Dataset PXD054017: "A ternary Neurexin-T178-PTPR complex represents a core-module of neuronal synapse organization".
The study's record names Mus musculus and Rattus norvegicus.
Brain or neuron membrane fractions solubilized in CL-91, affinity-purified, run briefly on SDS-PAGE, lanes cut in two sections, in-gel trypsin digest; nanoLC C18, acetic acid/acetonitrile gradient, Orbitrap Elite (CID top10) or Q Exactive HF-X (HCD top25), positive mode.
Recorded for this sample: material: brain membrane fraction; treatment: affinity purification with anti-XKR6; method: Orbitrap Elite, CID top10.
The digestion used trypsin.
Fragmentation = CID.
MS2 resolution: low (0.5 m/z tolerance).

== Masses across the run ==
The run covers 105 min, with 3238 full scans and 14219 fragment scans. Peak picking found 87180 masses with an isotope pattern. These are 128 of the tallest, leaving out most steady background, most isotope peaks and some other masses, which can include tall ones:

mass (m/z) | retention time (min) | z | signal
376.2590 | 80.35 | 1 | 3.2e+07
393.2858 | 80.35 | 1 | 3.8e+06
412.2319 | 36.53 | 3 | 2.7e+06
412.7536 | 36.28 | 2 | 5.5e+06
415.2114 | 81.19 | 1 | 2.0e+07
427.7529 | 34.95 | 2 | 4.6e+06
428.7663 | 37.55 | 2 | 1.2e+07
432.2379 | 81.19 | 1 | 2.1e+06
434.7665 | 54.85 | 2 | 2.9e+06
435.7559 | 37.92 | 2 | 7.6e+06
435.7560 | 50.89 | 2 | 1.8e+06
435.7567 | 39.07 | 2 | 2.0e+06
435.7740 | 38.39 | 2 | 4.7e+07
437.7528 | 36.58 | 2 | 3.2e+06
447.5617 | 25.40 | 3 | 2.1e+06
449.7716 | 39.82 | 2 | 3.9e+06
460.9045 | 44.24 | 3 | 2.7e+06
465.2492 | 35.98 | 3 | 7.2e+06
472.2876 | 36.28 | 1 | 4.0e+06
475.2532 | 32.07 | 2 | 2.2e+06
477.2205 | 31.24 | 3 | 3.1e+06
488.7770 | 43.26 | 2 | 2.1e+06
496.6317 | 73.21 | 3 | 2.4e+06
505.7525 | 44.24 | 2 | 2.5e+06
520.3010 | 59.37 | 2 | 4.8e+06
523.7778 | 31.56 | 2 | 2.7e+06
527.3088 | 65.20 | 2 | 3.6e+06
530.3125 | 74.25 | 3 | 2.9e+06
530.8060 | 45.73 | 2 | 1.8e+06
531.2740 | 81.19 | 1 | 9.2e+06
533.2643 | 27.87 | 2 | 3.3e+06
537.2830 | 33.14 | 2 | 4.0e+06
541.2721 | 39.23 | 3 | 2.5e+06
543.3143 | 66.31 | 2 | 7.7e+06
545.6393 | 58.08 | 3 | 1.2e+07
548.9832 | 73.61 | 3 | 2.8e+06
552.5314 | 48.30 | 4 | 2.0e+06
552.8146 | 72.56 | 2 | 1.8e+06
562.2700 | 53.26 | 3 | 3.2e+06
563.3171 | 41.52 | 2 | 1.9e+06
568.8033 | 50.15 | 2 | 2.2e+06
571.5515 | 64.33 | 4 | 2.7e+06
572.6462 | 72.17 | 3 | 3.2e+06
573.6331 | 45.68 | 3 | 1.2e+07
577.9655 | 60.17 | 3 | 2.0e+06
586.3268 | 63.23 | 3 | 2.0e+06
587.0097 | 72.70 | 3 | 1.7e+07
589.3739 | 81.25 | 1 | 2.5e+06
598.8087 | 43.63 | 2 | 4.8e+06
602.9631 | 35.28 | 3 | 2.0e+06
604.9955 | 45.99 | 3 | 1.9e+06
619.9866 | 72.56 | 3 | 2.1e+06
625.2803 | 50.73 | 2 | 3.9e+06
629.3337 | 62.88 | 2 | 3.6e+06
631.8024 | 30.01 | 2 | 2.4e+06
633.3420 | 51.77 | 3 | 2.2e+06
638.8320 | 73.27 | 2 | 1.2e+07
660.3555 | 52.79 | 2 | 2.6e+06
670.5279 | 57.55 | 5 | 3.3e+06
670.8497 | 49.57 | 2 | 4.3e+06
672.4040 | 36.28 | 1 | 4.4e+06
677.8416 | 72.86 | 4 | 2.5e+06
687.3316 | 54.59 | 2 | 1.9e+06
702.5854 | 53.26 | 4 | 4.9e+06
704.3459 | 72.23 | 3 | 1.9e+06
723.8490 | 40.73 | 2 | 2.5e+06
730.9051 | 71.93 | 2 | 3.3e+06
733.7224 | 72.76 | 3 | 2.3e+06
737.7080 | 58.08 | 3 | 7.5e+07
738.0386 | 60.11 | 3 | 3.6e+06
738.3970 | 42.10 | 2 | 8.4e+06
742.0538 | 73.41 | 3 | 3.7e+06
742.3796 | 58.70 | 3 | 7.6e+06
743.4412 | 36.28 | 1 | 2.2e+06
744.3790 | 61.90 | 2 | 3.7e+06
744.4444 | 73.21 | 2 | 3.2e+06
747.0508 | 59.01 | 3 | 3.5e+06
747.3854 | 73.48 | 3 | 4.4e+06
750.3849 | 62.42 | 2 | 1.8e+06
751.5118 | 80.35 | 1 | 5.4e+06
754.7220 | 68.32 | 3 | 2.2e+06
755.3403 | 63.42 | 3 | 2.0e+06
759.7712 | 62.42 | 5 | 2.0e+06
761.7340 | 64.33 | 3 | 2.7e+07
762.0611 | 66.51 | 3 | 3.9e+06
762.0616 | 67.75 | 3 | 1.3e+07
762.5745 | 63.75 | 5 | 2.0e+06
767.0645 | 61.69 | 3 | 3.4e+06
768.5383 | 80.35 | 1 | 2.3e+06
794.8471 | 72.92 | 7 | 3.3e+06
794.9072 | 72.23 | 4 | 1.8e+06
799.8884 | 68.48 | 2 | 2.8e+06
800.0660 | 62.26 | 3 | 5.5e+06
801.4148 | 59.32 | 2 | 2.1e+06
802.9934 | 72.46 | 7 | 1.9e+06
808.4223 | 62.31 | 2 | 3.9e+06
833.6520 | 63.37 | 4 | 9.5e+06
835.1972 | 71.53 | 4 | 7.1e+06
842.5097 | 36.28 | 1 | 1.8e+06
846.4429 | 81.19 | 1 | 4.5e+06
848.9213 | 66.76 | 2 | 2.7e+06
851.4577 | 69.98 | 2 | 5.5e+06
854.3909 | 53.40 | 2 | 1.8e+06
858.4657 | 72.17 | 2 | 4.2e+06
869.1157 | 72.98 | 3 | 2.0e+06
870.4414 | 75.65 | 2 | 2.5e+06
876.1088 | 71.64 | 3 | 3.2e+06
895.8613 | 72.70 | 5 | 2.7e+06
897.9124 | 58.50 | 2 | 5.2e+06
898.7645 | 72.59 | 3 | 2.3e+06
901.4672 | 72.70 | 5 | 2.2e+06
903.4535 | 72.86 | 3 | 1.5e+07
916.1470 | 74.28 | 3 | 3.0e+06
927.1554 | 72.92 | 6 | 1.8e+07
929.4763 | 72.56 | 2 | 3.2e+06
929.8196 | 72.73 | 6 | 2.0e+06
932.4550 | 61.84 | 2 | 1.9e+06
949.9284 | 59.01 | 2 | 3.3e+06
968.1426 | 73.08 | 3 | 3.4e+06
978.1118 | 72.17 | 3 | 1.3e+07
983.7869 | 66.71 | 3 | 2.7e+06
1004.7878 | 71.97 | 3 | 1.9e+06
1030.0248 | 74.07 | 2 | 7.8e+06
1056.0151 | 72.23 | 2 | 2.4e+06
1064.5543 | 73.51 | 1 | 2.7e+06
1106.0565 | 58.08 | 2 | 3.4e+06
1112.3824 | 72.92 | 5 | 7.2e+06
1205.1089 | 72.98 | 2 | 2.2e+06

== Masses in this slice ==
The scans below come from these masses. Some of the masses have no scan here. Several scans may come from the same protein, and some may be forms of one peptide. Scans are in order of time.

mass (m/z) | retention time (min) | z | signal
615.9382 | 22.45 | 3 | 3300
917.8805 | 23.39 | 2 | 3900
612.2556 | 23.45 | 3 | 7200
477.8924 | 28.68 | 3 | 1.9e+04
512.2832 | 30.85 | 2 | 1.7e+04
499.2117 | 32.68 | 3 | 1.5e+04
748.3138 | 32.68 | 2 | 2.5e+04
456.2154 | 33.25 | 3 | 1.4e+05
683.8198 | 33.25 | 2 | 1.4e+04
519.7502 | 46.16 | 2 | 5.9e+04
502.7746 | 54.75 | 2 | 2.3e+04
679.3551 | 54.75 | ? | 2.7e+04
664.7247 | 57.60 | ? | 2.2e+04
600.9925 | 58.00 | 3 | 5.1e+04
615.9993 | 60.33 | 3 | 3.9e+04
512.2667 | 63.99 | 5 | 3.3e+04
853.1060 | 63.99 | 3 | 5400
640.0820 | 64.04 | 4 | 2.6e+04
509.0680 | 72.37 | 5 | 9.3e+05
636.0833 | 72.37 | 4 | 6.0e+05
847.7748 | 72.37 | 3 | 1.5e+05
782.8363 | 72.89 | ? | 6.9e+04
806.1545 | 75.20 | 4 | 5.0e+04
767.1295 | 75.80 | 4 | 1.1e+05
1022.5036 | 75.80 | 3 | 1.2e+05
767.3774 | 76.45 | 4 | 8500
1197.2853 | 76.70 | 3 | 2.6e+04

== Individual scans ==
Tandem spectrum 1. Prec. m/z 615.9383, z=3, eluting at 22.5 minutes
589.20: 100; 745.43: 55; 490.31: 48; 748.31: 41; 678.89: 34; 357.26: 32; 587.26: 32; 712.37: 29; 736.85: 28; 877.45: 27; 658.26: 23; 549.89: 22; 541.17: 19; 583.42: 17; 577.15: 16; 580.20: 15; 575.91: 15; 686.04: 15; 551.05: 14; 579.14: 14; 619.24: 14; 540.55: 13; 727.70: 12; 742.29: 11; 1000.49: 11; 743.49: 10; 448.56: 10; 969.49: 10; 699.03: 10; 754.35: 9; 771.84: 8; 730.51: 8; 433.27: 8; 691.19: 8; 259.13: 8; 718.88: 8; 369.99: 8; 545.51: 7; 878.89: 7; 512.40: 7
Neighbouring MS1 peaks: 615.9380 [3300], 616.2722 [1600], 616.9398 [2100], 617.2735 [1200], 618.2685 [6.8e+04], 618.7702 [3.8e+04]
Ion assignments: {"y3": 433.27, "y4": 490.31, "y5": 619.24, "y6": 748.31, "y7": 877.45, "y12²⁺": 745.43, "b3": 357.26, "b5": 583.42, "b6": 712.37, "b8": 969.49, "b9²⁺": 549.89, "b11²⁺": 678.89, "b13²⁺": 771.84}
Best hit: KVEPEEEQEEEGEER (confidence 99%)

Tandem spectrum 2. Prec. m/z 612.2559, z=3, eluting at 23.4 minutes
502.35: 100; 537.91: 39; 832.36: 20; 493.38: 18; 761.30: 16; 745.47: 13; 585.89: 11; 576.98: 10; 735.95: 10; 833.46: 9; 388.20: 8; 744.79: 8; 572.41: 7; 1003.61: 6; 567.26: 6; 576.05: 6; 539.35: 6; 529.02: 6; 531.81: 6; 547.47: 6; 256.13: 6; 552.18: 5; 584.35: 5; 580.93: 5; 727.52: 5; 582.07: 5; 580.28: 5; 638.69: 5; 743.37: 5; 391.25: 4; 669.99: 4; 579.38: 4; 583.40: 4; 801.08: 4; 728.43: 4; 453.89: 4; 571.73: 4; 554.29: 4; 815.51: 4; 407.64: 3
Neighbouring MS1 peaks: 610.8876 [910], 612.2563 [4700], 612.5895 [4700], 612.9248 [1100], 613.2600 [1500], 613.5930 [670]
Ion assignments: {"y3": 391.25, "y8²⁺": 453.89, "y9": 1003.61, "y9²⁺": 502.35, "y10²⁺": 537.91, "y14²⁺": 744.79, "b7": 761.30, "b8": 832.36, "y9-H2O²⁺": 493.38, "y14-H2O²⁺": 735.95, "b7-H2O": 743.37, "b8 13C": 833.46}
Best hit: GC[Carbamidomethyl]EPDTTAPSGQNESER (confidence 90%)

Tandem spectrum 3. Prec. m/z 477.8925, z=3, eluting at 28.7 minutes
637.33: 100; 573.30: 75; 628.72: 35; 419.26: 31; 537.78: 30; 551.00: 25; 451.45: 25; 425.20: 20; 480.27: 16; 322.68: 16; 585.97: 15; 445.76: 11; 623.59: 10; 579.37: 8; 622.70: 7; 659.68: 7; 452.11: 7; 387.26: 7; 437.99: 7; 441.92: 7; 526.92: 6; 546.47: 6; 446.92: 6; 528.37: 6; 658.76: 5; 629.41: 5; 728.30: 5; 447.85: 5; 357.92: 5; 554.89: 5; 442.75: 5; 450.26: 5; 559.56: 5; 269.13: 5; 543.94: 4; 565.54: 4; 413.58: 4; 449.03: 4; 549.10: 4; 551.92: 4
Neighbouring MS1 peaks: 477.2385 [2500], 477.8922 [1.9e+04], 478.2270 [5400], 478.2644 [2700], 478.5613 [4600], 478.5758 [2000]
Ion assignments: {"y5²⁺": 322.68, "y6²⁺": 387.26, "y7²⁺": 480.27, "y8²⁺": 537.78, "y9²⁺": 573.30, "y10²⁺": 637.33, "y10³⁺": 425.20, "b10²⁺": 551.00, "b3-H2O": 269.13}
Best hit: GTQADWESPERR (confidence 99%)

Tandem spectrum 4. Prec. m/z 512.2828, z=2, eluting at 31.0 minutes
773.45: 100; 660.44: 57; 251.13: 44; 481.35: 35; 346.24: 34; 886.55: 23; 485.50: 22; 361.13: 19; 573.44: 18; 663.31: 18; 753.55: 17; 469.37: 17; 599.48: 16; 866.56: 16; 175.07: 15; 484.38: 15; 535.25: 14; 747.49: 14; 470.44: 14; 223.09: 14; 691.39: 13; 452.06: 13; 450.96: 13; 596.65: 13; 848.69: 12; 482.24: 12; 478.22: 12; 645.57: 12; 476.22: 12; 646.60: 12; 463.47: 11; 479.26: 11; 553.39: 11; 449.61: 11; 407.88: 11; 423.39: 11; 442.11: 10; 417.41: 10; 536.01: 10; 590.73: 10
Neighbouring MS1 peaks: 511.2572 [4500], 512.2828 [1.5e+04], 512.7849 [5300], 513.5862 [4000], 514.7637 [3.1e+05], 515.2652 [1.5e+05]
Ion assignments: {"y1": 175.07, "y3": 361.13, "y4": 476.22, "y5": 573.44, "y6": 660.44, "y7": 773.45, "y8": 886.55, "b2": 251.13, "b6": 663.31, "b3-H2O": 346.24, "a2": 223.09}
Best hit: HLLSPDVSR (confidence 99%)

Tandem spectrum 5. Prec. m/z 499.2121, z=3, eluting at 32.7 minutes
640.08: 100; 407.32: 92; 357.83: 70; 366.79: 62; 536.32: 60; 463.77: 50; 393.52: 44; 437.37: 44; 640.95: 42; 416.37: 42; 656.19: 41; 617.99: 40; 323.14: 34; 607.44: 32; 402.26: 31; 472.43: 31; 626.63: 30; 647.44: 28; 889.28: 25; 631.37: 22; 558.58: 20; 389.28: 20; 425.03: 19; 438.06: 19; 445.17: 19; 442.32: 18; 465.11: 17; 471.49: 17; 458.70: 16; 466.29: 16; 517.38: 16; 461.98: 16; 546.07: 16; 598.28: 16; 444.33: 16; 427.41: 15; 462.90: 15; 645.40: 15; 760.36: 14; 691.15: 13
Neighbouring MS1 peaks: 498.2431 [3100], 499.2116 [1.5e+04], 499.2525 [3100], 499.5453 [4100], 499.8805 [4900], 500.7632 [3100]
Ion assignments: {"y3": 389.28, "y4": 536.32, "y5": 607.44, "y10²⁺": 626.63, "y11²⁺": 691.15, "b5": 631.37, "b6": 760.36, "b7": 889.28, "b7²⁺": 445.17}
Best hit: DEQEEEEAFNQK (confidence 99%)

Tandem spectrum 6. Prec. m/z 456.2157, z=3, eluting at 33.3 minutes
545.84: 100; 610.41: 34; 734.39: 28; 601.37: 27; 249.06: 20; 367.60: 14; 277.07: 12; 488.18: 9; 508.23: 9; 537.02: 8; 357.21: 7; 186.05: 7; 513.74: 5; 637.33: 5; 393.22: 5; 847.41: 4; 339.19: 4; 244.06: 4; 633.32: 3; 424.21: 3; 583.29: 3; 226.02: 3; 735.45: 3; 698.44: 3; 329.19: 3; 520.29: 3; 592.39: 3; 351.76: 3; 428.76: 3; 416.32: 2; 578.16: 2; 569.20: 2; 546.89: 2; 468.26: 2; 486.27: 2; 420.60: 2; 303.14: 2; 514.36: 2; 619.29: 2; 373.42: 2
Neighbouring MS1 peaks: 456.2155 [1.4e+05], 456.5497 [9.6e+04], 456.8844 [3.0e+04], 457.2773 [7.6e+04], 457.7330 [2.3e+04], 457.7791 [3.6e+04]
Ion assignments: {"y3": 393.22, "y4": 508.23, "y5": 637.33, "y6": 734.39, "y6²⁺": 367.60, "y7": 847.41, "y7²⁺": 424.21, "y9²⁺": 545.84, "y10²⁺": 610.41, "b2": 277.07, "b4": 520.29, "b5": 633.32, "y9-H2O²⁺": 537.02, "y10-H2O²⁺": 601.37, "a2": 249.06, "y8²⁺ or b8²⁺": 488.18, "y6 13C": 735.45}
Best hit: FEDKLPEDM[Oxidation]AR (confidence 99%)

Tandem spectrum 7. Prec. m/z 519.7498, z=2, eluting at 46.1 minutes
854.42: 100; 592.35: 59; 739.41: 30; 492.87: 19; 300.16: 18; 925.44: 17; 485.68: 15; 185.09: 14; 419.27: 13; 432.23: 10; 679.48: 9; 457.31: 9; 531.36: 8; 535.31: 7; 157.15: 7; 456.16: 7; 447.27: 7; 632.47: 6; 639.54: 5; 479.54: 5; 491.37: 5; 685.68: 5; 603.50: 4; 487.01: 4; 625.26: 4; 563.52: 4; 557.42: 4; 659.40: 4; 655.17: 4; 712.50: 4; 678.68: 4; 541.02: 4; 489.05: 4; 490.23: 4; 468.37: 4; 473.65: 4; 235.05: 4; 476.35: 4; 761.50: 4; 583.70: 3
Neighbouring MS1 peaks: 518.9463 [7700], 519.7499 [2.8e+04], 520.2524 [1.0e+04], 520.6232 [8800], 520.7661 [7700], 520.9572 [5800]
Ion assignments: {"y4": 535.31, "y5": 592.35, "y6": 739.41, "y7": 854.42, "y8": 925.44, "b2": 185.09, "b3": 300.16, "b4": 447.27, "a2": 157.15, "a5": 476.35}
Best hit: LADFGS[Formyl]C[Carbamidomethyl]LK (confidence 90%)

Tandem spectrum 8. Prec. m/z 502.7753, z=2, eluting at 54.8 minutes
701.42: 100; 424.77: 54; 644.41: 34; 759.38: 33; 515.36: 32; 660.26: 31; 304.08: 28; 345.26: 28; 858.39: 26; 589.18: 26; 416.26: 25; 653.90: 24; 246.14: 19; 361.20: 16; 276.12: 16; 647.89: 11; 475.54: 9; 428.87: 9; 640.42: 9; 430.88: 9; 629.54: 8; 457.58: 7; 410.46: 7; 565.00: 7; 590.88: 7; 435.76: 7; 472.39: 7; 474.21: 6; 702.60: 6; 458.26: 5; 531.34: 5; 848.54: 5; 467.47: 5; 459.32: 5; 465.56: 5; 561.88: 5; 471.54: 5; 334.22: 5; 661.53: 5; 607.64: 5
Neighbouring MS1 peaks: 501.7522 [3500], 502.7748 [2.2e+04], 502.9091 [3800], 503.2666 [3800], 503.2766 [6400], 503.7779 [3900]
Ion assignments: {"y2": 246.14, "y3": 345.26, "y4": 416.26, "y5": 515.36, "y6": 644.41, "y7": 701.42, "y8": 848.54, "y8²⁺": 424.77, "b3": 304.08, "b4": 361.20, "b6": 589.18, "b7": 660.26, "b8": 759.38, "b9": 858.39, "a3": 276.12, "y7 13C": 702.60}
Best hit: [Formyl]-GAFGEVAVVK (confidence 90%)

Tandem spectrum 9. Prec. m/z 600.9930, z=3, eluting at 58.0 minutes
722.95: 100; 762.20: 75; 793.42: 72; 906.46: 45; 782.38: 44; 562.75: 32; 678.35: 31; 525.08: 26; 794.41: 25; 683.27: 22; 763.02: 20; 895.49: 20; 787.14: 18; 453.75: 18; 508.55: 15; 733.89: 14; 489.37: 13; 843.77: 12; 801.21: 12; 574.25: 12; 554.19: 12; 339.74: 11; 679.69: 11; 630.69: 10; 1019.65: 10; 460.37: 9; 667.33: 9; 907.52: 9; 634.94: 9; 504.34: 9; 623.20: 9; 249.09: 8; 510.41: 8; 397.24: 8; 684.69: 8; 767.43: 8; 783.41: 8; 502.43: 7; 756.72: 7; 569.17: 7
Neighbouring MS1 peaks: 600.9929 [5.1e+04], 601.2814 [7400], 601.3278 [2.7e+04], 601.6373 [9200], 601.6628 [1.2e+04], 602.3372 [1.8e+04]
Ion assignments: {"y6": 678.35, "y6²⁺": 339.74, "y7": 793.42, "y7²⁺": 397.24, "y8": 906.46, "y8²⁺": 453.75, "y9": 1019.65, "y9²⁺": 510.41, "y13²⁺": 722.95, "y14²⁺": 787.14, "y14³⁺": 525.08, "y15²⁺": 843.77, "b5": 569.17, "b6": 683.27, "b7": 782.38, "b8": 895.49, "b10²⁺ or y15³⁺": 562.75, "b7 13C": 783.41, "y7 13C": 794.41, "y8 13C": 907.52}
Best hit: DIKPDNVLLDVN[Ammonia-loss]GHIR (confidence 65%)

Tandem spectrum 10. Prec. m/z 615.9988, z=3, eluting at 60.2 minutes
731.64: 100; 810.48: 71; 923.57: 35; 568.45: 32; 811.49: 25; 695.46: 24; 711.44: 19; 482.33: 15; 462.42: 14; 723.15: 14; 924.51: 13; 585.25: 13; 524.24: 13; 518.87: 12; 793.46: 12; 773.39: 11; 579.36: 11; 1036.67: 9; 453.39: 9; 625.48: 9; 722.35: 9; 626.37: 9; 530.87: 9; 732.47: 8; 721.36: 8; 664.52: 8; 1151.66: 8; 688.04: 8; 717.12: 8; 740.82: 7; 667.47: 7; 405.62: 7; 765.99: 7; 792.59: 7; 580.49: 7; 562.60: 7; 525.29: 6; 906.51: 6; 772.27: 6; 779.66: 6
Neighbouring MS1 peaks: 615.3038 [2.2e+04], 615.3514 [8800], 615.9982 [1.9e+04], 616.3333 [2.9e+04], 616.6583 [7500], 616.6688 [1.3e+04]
Ion assignments: {"y6": 695.46, "y10²⁺": 568.45, "y11²⁺": 625.48, "y13²⁺": 731.64, "y14³⁺": 530.87, "b10": 1151.66, "b8-H2O²⁺ or y8-H2O²⁺": 453.39, "b8²⁺ or y8²⁺": 462.42, "y4 or b4": 482.33, "y9²⁺ or b9²⁺": 518.87, "b5-H2O or y5-NH3": 579.36, "b6 or b13²⁺": 711.44, "b7-NH3 or y7-NH3": 793.46, "y7 or b7": 810.48, "y8 or b8": 923.57, "y9 or b9": 1036.67}
Best hit: [Formyl]-DIKPDNVLLDVNGHIR (confidence 85%)

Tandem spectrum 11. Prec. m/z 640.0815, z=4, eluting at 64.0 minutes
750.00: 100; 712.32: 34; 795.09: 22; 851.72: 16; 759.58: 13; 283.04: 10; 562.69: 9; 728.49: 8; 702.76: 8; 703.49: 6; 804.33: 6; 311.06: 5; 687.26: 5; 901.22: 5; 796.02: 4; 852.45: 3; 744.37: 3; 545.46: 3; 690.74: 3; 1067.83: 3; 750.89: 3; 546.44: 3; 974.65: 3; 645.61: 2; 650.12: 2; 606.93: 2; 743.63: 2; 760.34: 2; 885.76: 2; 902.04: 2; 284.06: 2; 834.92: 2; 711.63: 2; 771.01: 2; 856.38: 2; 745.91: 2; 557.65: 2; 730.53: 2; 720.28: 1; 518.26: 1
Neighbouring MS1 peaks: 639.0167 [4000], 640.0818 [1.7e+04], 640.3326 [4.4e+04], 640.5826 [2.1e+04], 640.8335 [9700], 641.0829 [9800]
Ion assignments: {"y8²⁺": 545.46, "y10²⁺": 645.61, "y11²⁺": 702.76, "y12²⁺": 759.58, "y14²⁺": 851.72, "y15²⁺": 901.22, "y16²⁺": 974.65, "y16³⁺": 650.12, "y18²⁺": 1067.83, "y18³⁺": 712.32, "y19³⁺": 750.00, "y20³⁺": 804.33, "b2": 311.06, "a2": 283.04}
Best hit: FYIGEM[Oxidation]VLAIDSIHQLHYVHR (confidence 99%)

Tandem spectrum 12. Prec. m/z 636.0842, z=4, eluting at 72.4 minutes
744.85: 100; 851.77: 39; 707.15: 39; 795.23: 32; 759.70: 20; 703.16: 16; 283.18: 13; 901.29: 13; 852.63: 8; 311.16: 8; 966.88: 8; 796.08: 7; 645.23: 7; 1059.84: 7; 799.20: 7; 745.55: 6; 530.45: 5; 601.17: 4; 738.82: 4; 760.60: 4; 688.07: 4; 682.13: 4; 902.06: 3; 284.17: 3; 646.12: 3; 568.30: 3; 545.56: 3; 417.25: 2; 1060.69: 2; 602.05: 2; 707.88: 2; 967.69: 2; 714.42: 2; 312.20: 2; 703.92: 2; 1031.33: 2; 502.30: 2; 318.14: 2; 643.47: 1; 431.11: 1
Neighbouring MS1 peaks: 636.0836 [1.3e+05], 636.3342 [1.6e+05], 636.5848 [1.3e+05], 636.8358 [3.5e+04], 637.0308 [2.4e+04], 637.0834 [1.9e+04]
Relative to scan 11, the neutral mass is about 15.99 Da lighter. The peaks in common include scan 11's b2, y8²⁺, y11²⁺, y12²⁺, y14²⁺ and y15²⁺. Moved by the same mass, divided by the ion's charge: scan 11's y16²⁺ to 966.88, y18²⁺ to 1059.84, y18³⁺ to 707.15, y19³⁺ to 744.85.
Ion assignments: {"y8²⁺": 545.56, "y11²⁺": 703.16, "y12²⁺": 759.70, "y13³⁺": 530.45, "y14²⁺": 851.77, "y15²⁺": 901.29, "y15³⁺": 601.17, "y16²⁺": 966.88, "y18²⁺": 1059.84, "y18³⁺": 707.15, "y19³⁺": 744.85, "b2": 311.16, "a2": 283.18, "y13²⁺ or b14²⁺": 795.23}
Best hit: FYIGEMVLAIDSIHQLHYVHR (confidence 99%)

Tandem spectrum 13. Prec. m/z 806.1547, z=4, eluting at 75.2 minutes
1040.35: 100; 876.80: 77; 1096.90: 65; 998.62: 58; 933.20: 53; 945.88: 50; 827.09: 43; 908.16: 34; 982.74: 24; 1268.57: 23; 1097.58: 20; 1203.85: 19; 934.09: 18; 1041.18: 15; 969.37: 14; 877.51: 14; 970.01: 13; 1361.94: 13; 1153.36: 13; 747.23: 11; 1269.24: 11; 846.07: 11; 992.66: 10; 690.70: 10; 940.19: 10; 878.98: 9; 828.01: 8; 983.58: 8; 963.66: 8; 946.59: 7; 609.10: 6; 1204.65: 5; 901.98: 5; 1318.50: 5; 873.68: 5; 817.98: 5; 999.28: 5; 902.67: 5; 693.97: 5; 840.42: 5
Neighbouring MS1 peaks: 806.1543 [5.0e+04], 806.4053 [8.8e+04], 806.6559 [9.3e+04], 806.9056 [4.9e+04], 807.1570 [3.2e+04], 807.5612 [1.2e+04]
Ion assignments: {"y10²⁺": 609.10, "y11²⁺": 690.70, "y12²⁺": 747.23, "y13²⁺": 827.09, "y14²⁺": 876.80, "y15²⁺": 933.20, "y16²⁺": 982.74, "y17²⁺": 1040.35, "y17³⁺": 693.97, "y18²⁺": 1096.90, "y19²⁺": 1153.36, "y20²⁺": 1203.85, "y21²⁺": 1268.57, "y21³⁺": 846.07, "y22³⁺": 878.98, "y23³⁺": 908.16, "y24³⁺": 945.88, "y26³⁺": 998.62, "y9-H2O": 1097.58, "y25³⁺ or y8-NH3": 969.37}
Best hit: NDSALSVETLLDVLVC[Carbamidomethyl]LYTEC[Carbamidomethyl]SHSALRR (confidence 99%)

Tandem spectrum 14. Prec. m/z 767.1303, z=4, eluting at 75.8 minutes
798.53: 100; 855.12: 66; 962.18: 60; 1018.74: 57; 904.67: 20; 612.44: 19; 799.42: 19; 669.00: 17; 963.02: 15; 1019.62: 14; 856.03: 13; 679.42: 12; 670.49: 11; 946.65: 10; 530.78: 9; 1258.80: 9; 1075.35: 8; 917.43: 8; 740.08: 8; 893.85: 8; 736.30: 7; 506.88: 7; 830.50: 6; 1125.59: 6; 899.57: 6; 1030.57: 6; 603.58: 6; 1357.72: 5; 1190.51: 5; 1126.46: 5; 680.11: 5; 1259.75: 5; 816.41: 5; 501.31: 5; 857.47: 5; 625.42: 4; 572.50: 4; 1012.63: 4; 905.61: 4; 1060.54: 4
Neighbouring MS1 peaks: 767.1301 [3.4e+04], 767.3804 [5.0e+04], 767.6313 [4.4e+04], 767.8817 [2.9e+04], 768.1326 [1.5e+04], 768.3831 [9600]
Relative to scan 13, the neutral mass is about 156.10 Da lighter. Moved by the same mass, divided by the ion's charge: that scan's y10²⁺ to 530.78 (y9²⁺ here), y11²⁺ to 612.44 (y10²⁺ here), y12²⁺ to 669.00 (y11²⁺ here), y14²⁺ to 798.53 (y13²⁺ here), y15²⁺ to 855.12 (y14²⁺ here).
Ion assignments: {"y6": 670.49, "y7": 830.50, "y9": 1060.54, "y9²⁺": 530.78, "y10²⁺": 612.44, "y11²⁺": 669.00, "y13²⁺": 798.53, "y14²⁺": 855.12, "y15²⁺": 904.67, "y16²⁺": 962.18, "y17²⁺": 1018.74, "y18²⁺": 1075.35, "b5": 501.31, "b8": 816.41, "b10": 1030.57, "b12": 1258.80, "b13": 1357.72, "b13²⁺": 679.42, "b9-H2O": 899.57, "b10-H2O": 1012.63, "b12 13C": 1259.75}
Best hit: NDSALSVETLLDVLVC[Carbamidomethyl]LYTEC[Carbamidomethyl]SHSALR (confidence 99%)

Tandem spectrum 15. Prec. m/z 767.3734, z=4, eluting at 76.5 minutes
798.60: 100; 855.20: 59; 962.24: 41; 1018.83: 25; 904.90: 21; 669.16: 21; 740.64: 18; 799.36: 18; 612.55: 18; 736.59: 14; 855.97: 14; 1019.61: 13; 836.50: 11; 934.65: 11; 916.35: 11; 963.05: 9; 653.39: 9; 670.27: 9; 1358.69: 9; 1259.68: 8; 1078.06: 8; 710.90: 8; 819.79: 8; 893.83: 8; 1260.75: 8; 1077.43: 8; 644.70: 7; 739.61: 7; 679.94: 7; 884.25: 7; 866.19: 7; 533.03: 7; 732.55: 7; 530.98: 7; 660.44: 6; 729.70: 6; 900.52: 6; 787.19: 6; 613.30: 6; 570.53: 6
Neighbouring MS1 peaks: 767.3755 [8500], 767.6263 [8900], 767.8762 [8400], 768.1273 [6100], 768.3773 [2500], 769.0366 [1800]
Relative to scan 14, this peptide measures about 0.97 Da heavier. Shared peaks include scan 14's y9²⁺, y10²⁺, y11²⁺, y13²⁺, y14²⁺, y15²⁺, y16²⁺ and y17²⁺.
Ion assignments: {"y9²⁺": 530.98, "y10²⁺": 612.55, "y11²⁺": 669.16, "y13²⁺": 798.60, "y14²⁺": 855.20, "y14³⁺": 570.53, "y15²⁺": 904.90, "y16²⁺": 962.24, "y17²⁺": 1018.83, "b12": 1259.68, "b13": 1358.69, "b13²⁺": 679.94, "b14²⁺": 736.59, "b16²⁺": 866.19, "y6-NH3": 653.39, "b9-H2O": 900.52, "b12 13C": 1260.75}
Best hit: N[Deamidated]DSALSVETLLDVLVC[Carbamidomethyl]LYTEC[Carbamidomethyl]SHSALR (confidence 70%)

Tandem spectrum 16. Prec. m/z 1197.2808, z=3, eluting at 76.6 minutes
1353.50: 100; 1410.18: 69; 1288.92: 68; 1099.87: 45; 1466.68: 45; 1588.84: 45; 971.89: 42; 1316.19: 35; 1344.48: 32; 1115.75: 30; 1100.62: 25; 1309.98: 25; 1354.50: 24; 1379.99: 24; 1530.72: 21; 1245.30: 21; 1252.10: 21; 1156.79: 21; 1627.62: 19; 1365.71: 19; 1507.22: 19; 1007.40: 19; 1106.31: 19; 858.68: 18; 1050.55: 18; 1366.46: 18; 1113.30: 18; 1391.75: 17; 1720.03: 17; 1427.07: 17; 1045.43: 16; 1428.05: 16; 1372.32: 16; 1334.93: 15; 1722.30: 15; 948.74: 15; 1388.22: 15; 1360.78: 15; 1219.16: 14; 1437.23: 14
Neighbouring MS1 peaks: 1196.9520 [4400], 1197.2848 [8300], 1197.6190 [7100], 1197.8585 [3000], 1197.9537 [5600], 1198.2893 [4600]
Ion assignments: {"y8": 858.68, "y9": 971.89, "y10": 1099.87, "y20²⁺": 1115.75, "y24²⁺": 1353.50, "y25²⁺": 1410.18, "y26²⁺": 1466.68, "y28²⁺": 1588.84, "b12": 1360.78, "b27²⁺": 1530.72, "b31²⁺": 1722.30, "y12-H2O or b23²⁺": 1309.98}
Best hit: IDNADELLESFLEGFHDESTQ[Deamidated]VQLTLLTAIVK (confidence 30%); else IDNADELLESFLEGFHDESTQVQ[Deamidated]LTLLTAIVK (confidence 15%); else IDN[Deamidated]ADELLESFLEGFHDESTQVQLTLLTAIVK (confidence 10%)

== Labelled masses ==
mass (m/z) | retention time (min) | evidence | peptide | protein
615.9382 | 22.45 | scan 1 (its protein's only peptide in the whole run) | KVEPEEEQEEEGEER | Ankrd35 (rests on one peptide)
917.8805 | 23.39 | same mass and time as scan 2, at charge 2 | GC[Carbamidomethyl]EPDTTAPSGQNESER | Cacna1e
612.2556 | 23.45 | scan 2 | GC[Carbamidomethyl]EPDTTAPSGQNESER | Cacna1e
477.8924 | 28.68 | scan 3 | GTQADWESPERR | Cacna1e
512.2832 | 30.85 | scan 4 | HLLSPDVSR | Cacna1e
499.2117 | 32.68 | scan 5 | DEQEEEEAFNQK | Cacna1e
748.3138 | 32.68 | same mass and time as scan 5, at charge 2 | DEQEEEEAFNQK | Cacna1e
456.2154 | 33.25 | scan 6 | FEDKLPEDM[Oxidation]AR | Cdc42bpb
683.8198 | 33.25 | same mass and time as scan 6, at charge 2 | FEDKLPEDM[Oxidation]AR | Cdc42bpb
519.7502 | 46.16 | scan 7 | LADFGS[Formyl]C[Carbamidomethyl]LK | Cdc42bpb (or a close relative)
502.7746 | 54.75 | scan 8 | [Formyl]-GAFGEVAVVK | Cdc42bpb (or a close relative)
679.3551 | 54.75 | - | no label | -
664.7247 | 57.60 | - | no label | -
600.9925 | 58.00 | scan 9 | DIKPDNVLLDVN[Ammonia-loss]GHIR (uncertain) | Cdc42bpb, if the peptide is right
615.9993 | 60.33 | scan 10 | [Formyl]-DIKPDNVLLDVNGHIR | Cdc42bpb
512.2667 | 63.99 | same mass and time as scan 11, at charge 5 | FYIGEM[Oxidation]VLAIDSIHQLHYVHR | Cdc42bpb
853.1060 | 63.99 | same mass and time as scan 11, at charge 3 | FYIGEM[Oxidation]VLAIDSIHQLHYVHR | Cdc42bpb
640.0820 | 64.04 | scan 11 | FYIGEM[Oxidation]VLAIDSIHQLHYVHR | Cdc42bpb
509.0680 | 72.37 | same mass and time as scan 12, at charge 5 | FYIGEMVLAIDSIHQLHYVHR | Cdc42bpb
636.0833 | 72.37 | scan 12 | FYIGEMVLAIDSIHQLHYVHR | Cdc42bpb
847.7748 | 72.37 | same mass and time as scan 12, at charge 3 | FYIGEMVLAIDSIHQLHYVHR | Cdc42bpb
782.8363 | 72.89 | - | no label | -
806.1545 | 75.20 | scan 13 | NDSALSVETLLDVLVC[Carbamidomethyl]LYTEC[Carbamidomethyl]SHSALRR | Cdc42bpb
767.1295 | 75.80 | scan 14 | NDSALSVETLLDVLVC[Carbamidomethyl]LYTEC[Carbamidomethyl]SHSALR | Cdc42bpb
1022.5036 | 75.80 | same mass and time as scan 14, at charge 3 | NDSALSVETLLDVLVC[Carbamidomethyl]LYTEC[Carbamidomethyl]SHSALR | Cdc42bpb
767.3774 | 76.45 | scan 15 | N[Deamidated]DSALSVETLLDVLVC[Carbamidomethyl]LYTEC[Carbamidomethyl]SHSALR (uncertain) | Cdc42bpb, if the peptide is right
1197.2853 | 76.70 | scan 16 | IDNADELLESFLEGFHDESTQ[Deamidated]VQLTLLTAIVK (only a guess) | Ap2b1, if the peptide is right

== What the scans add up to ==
- Scans 2, 3, 4 and 5: 4 peptides of Voltage-dependent R-type calcium channel subunit alpha-1E (Cacna1e, Q61290, Mus musculus). These scans cover residues 716-727, 1680-1696, 2051-2059 and 2066-2077 of its 2272 residues.
- Scans 6, 7, 8, 10, 11, 12, 13 and 14: 7 peptides of Serine/threonine-protein kinase MRCK beta (Cdc42bpb, Q7TT50, Mus musculus). These scans cover residues 21-48, 85-94 and 168-224 of its 1713 residues. 2 of the peptides could also come from a close relative. Scans 9 and 15 may belong here too.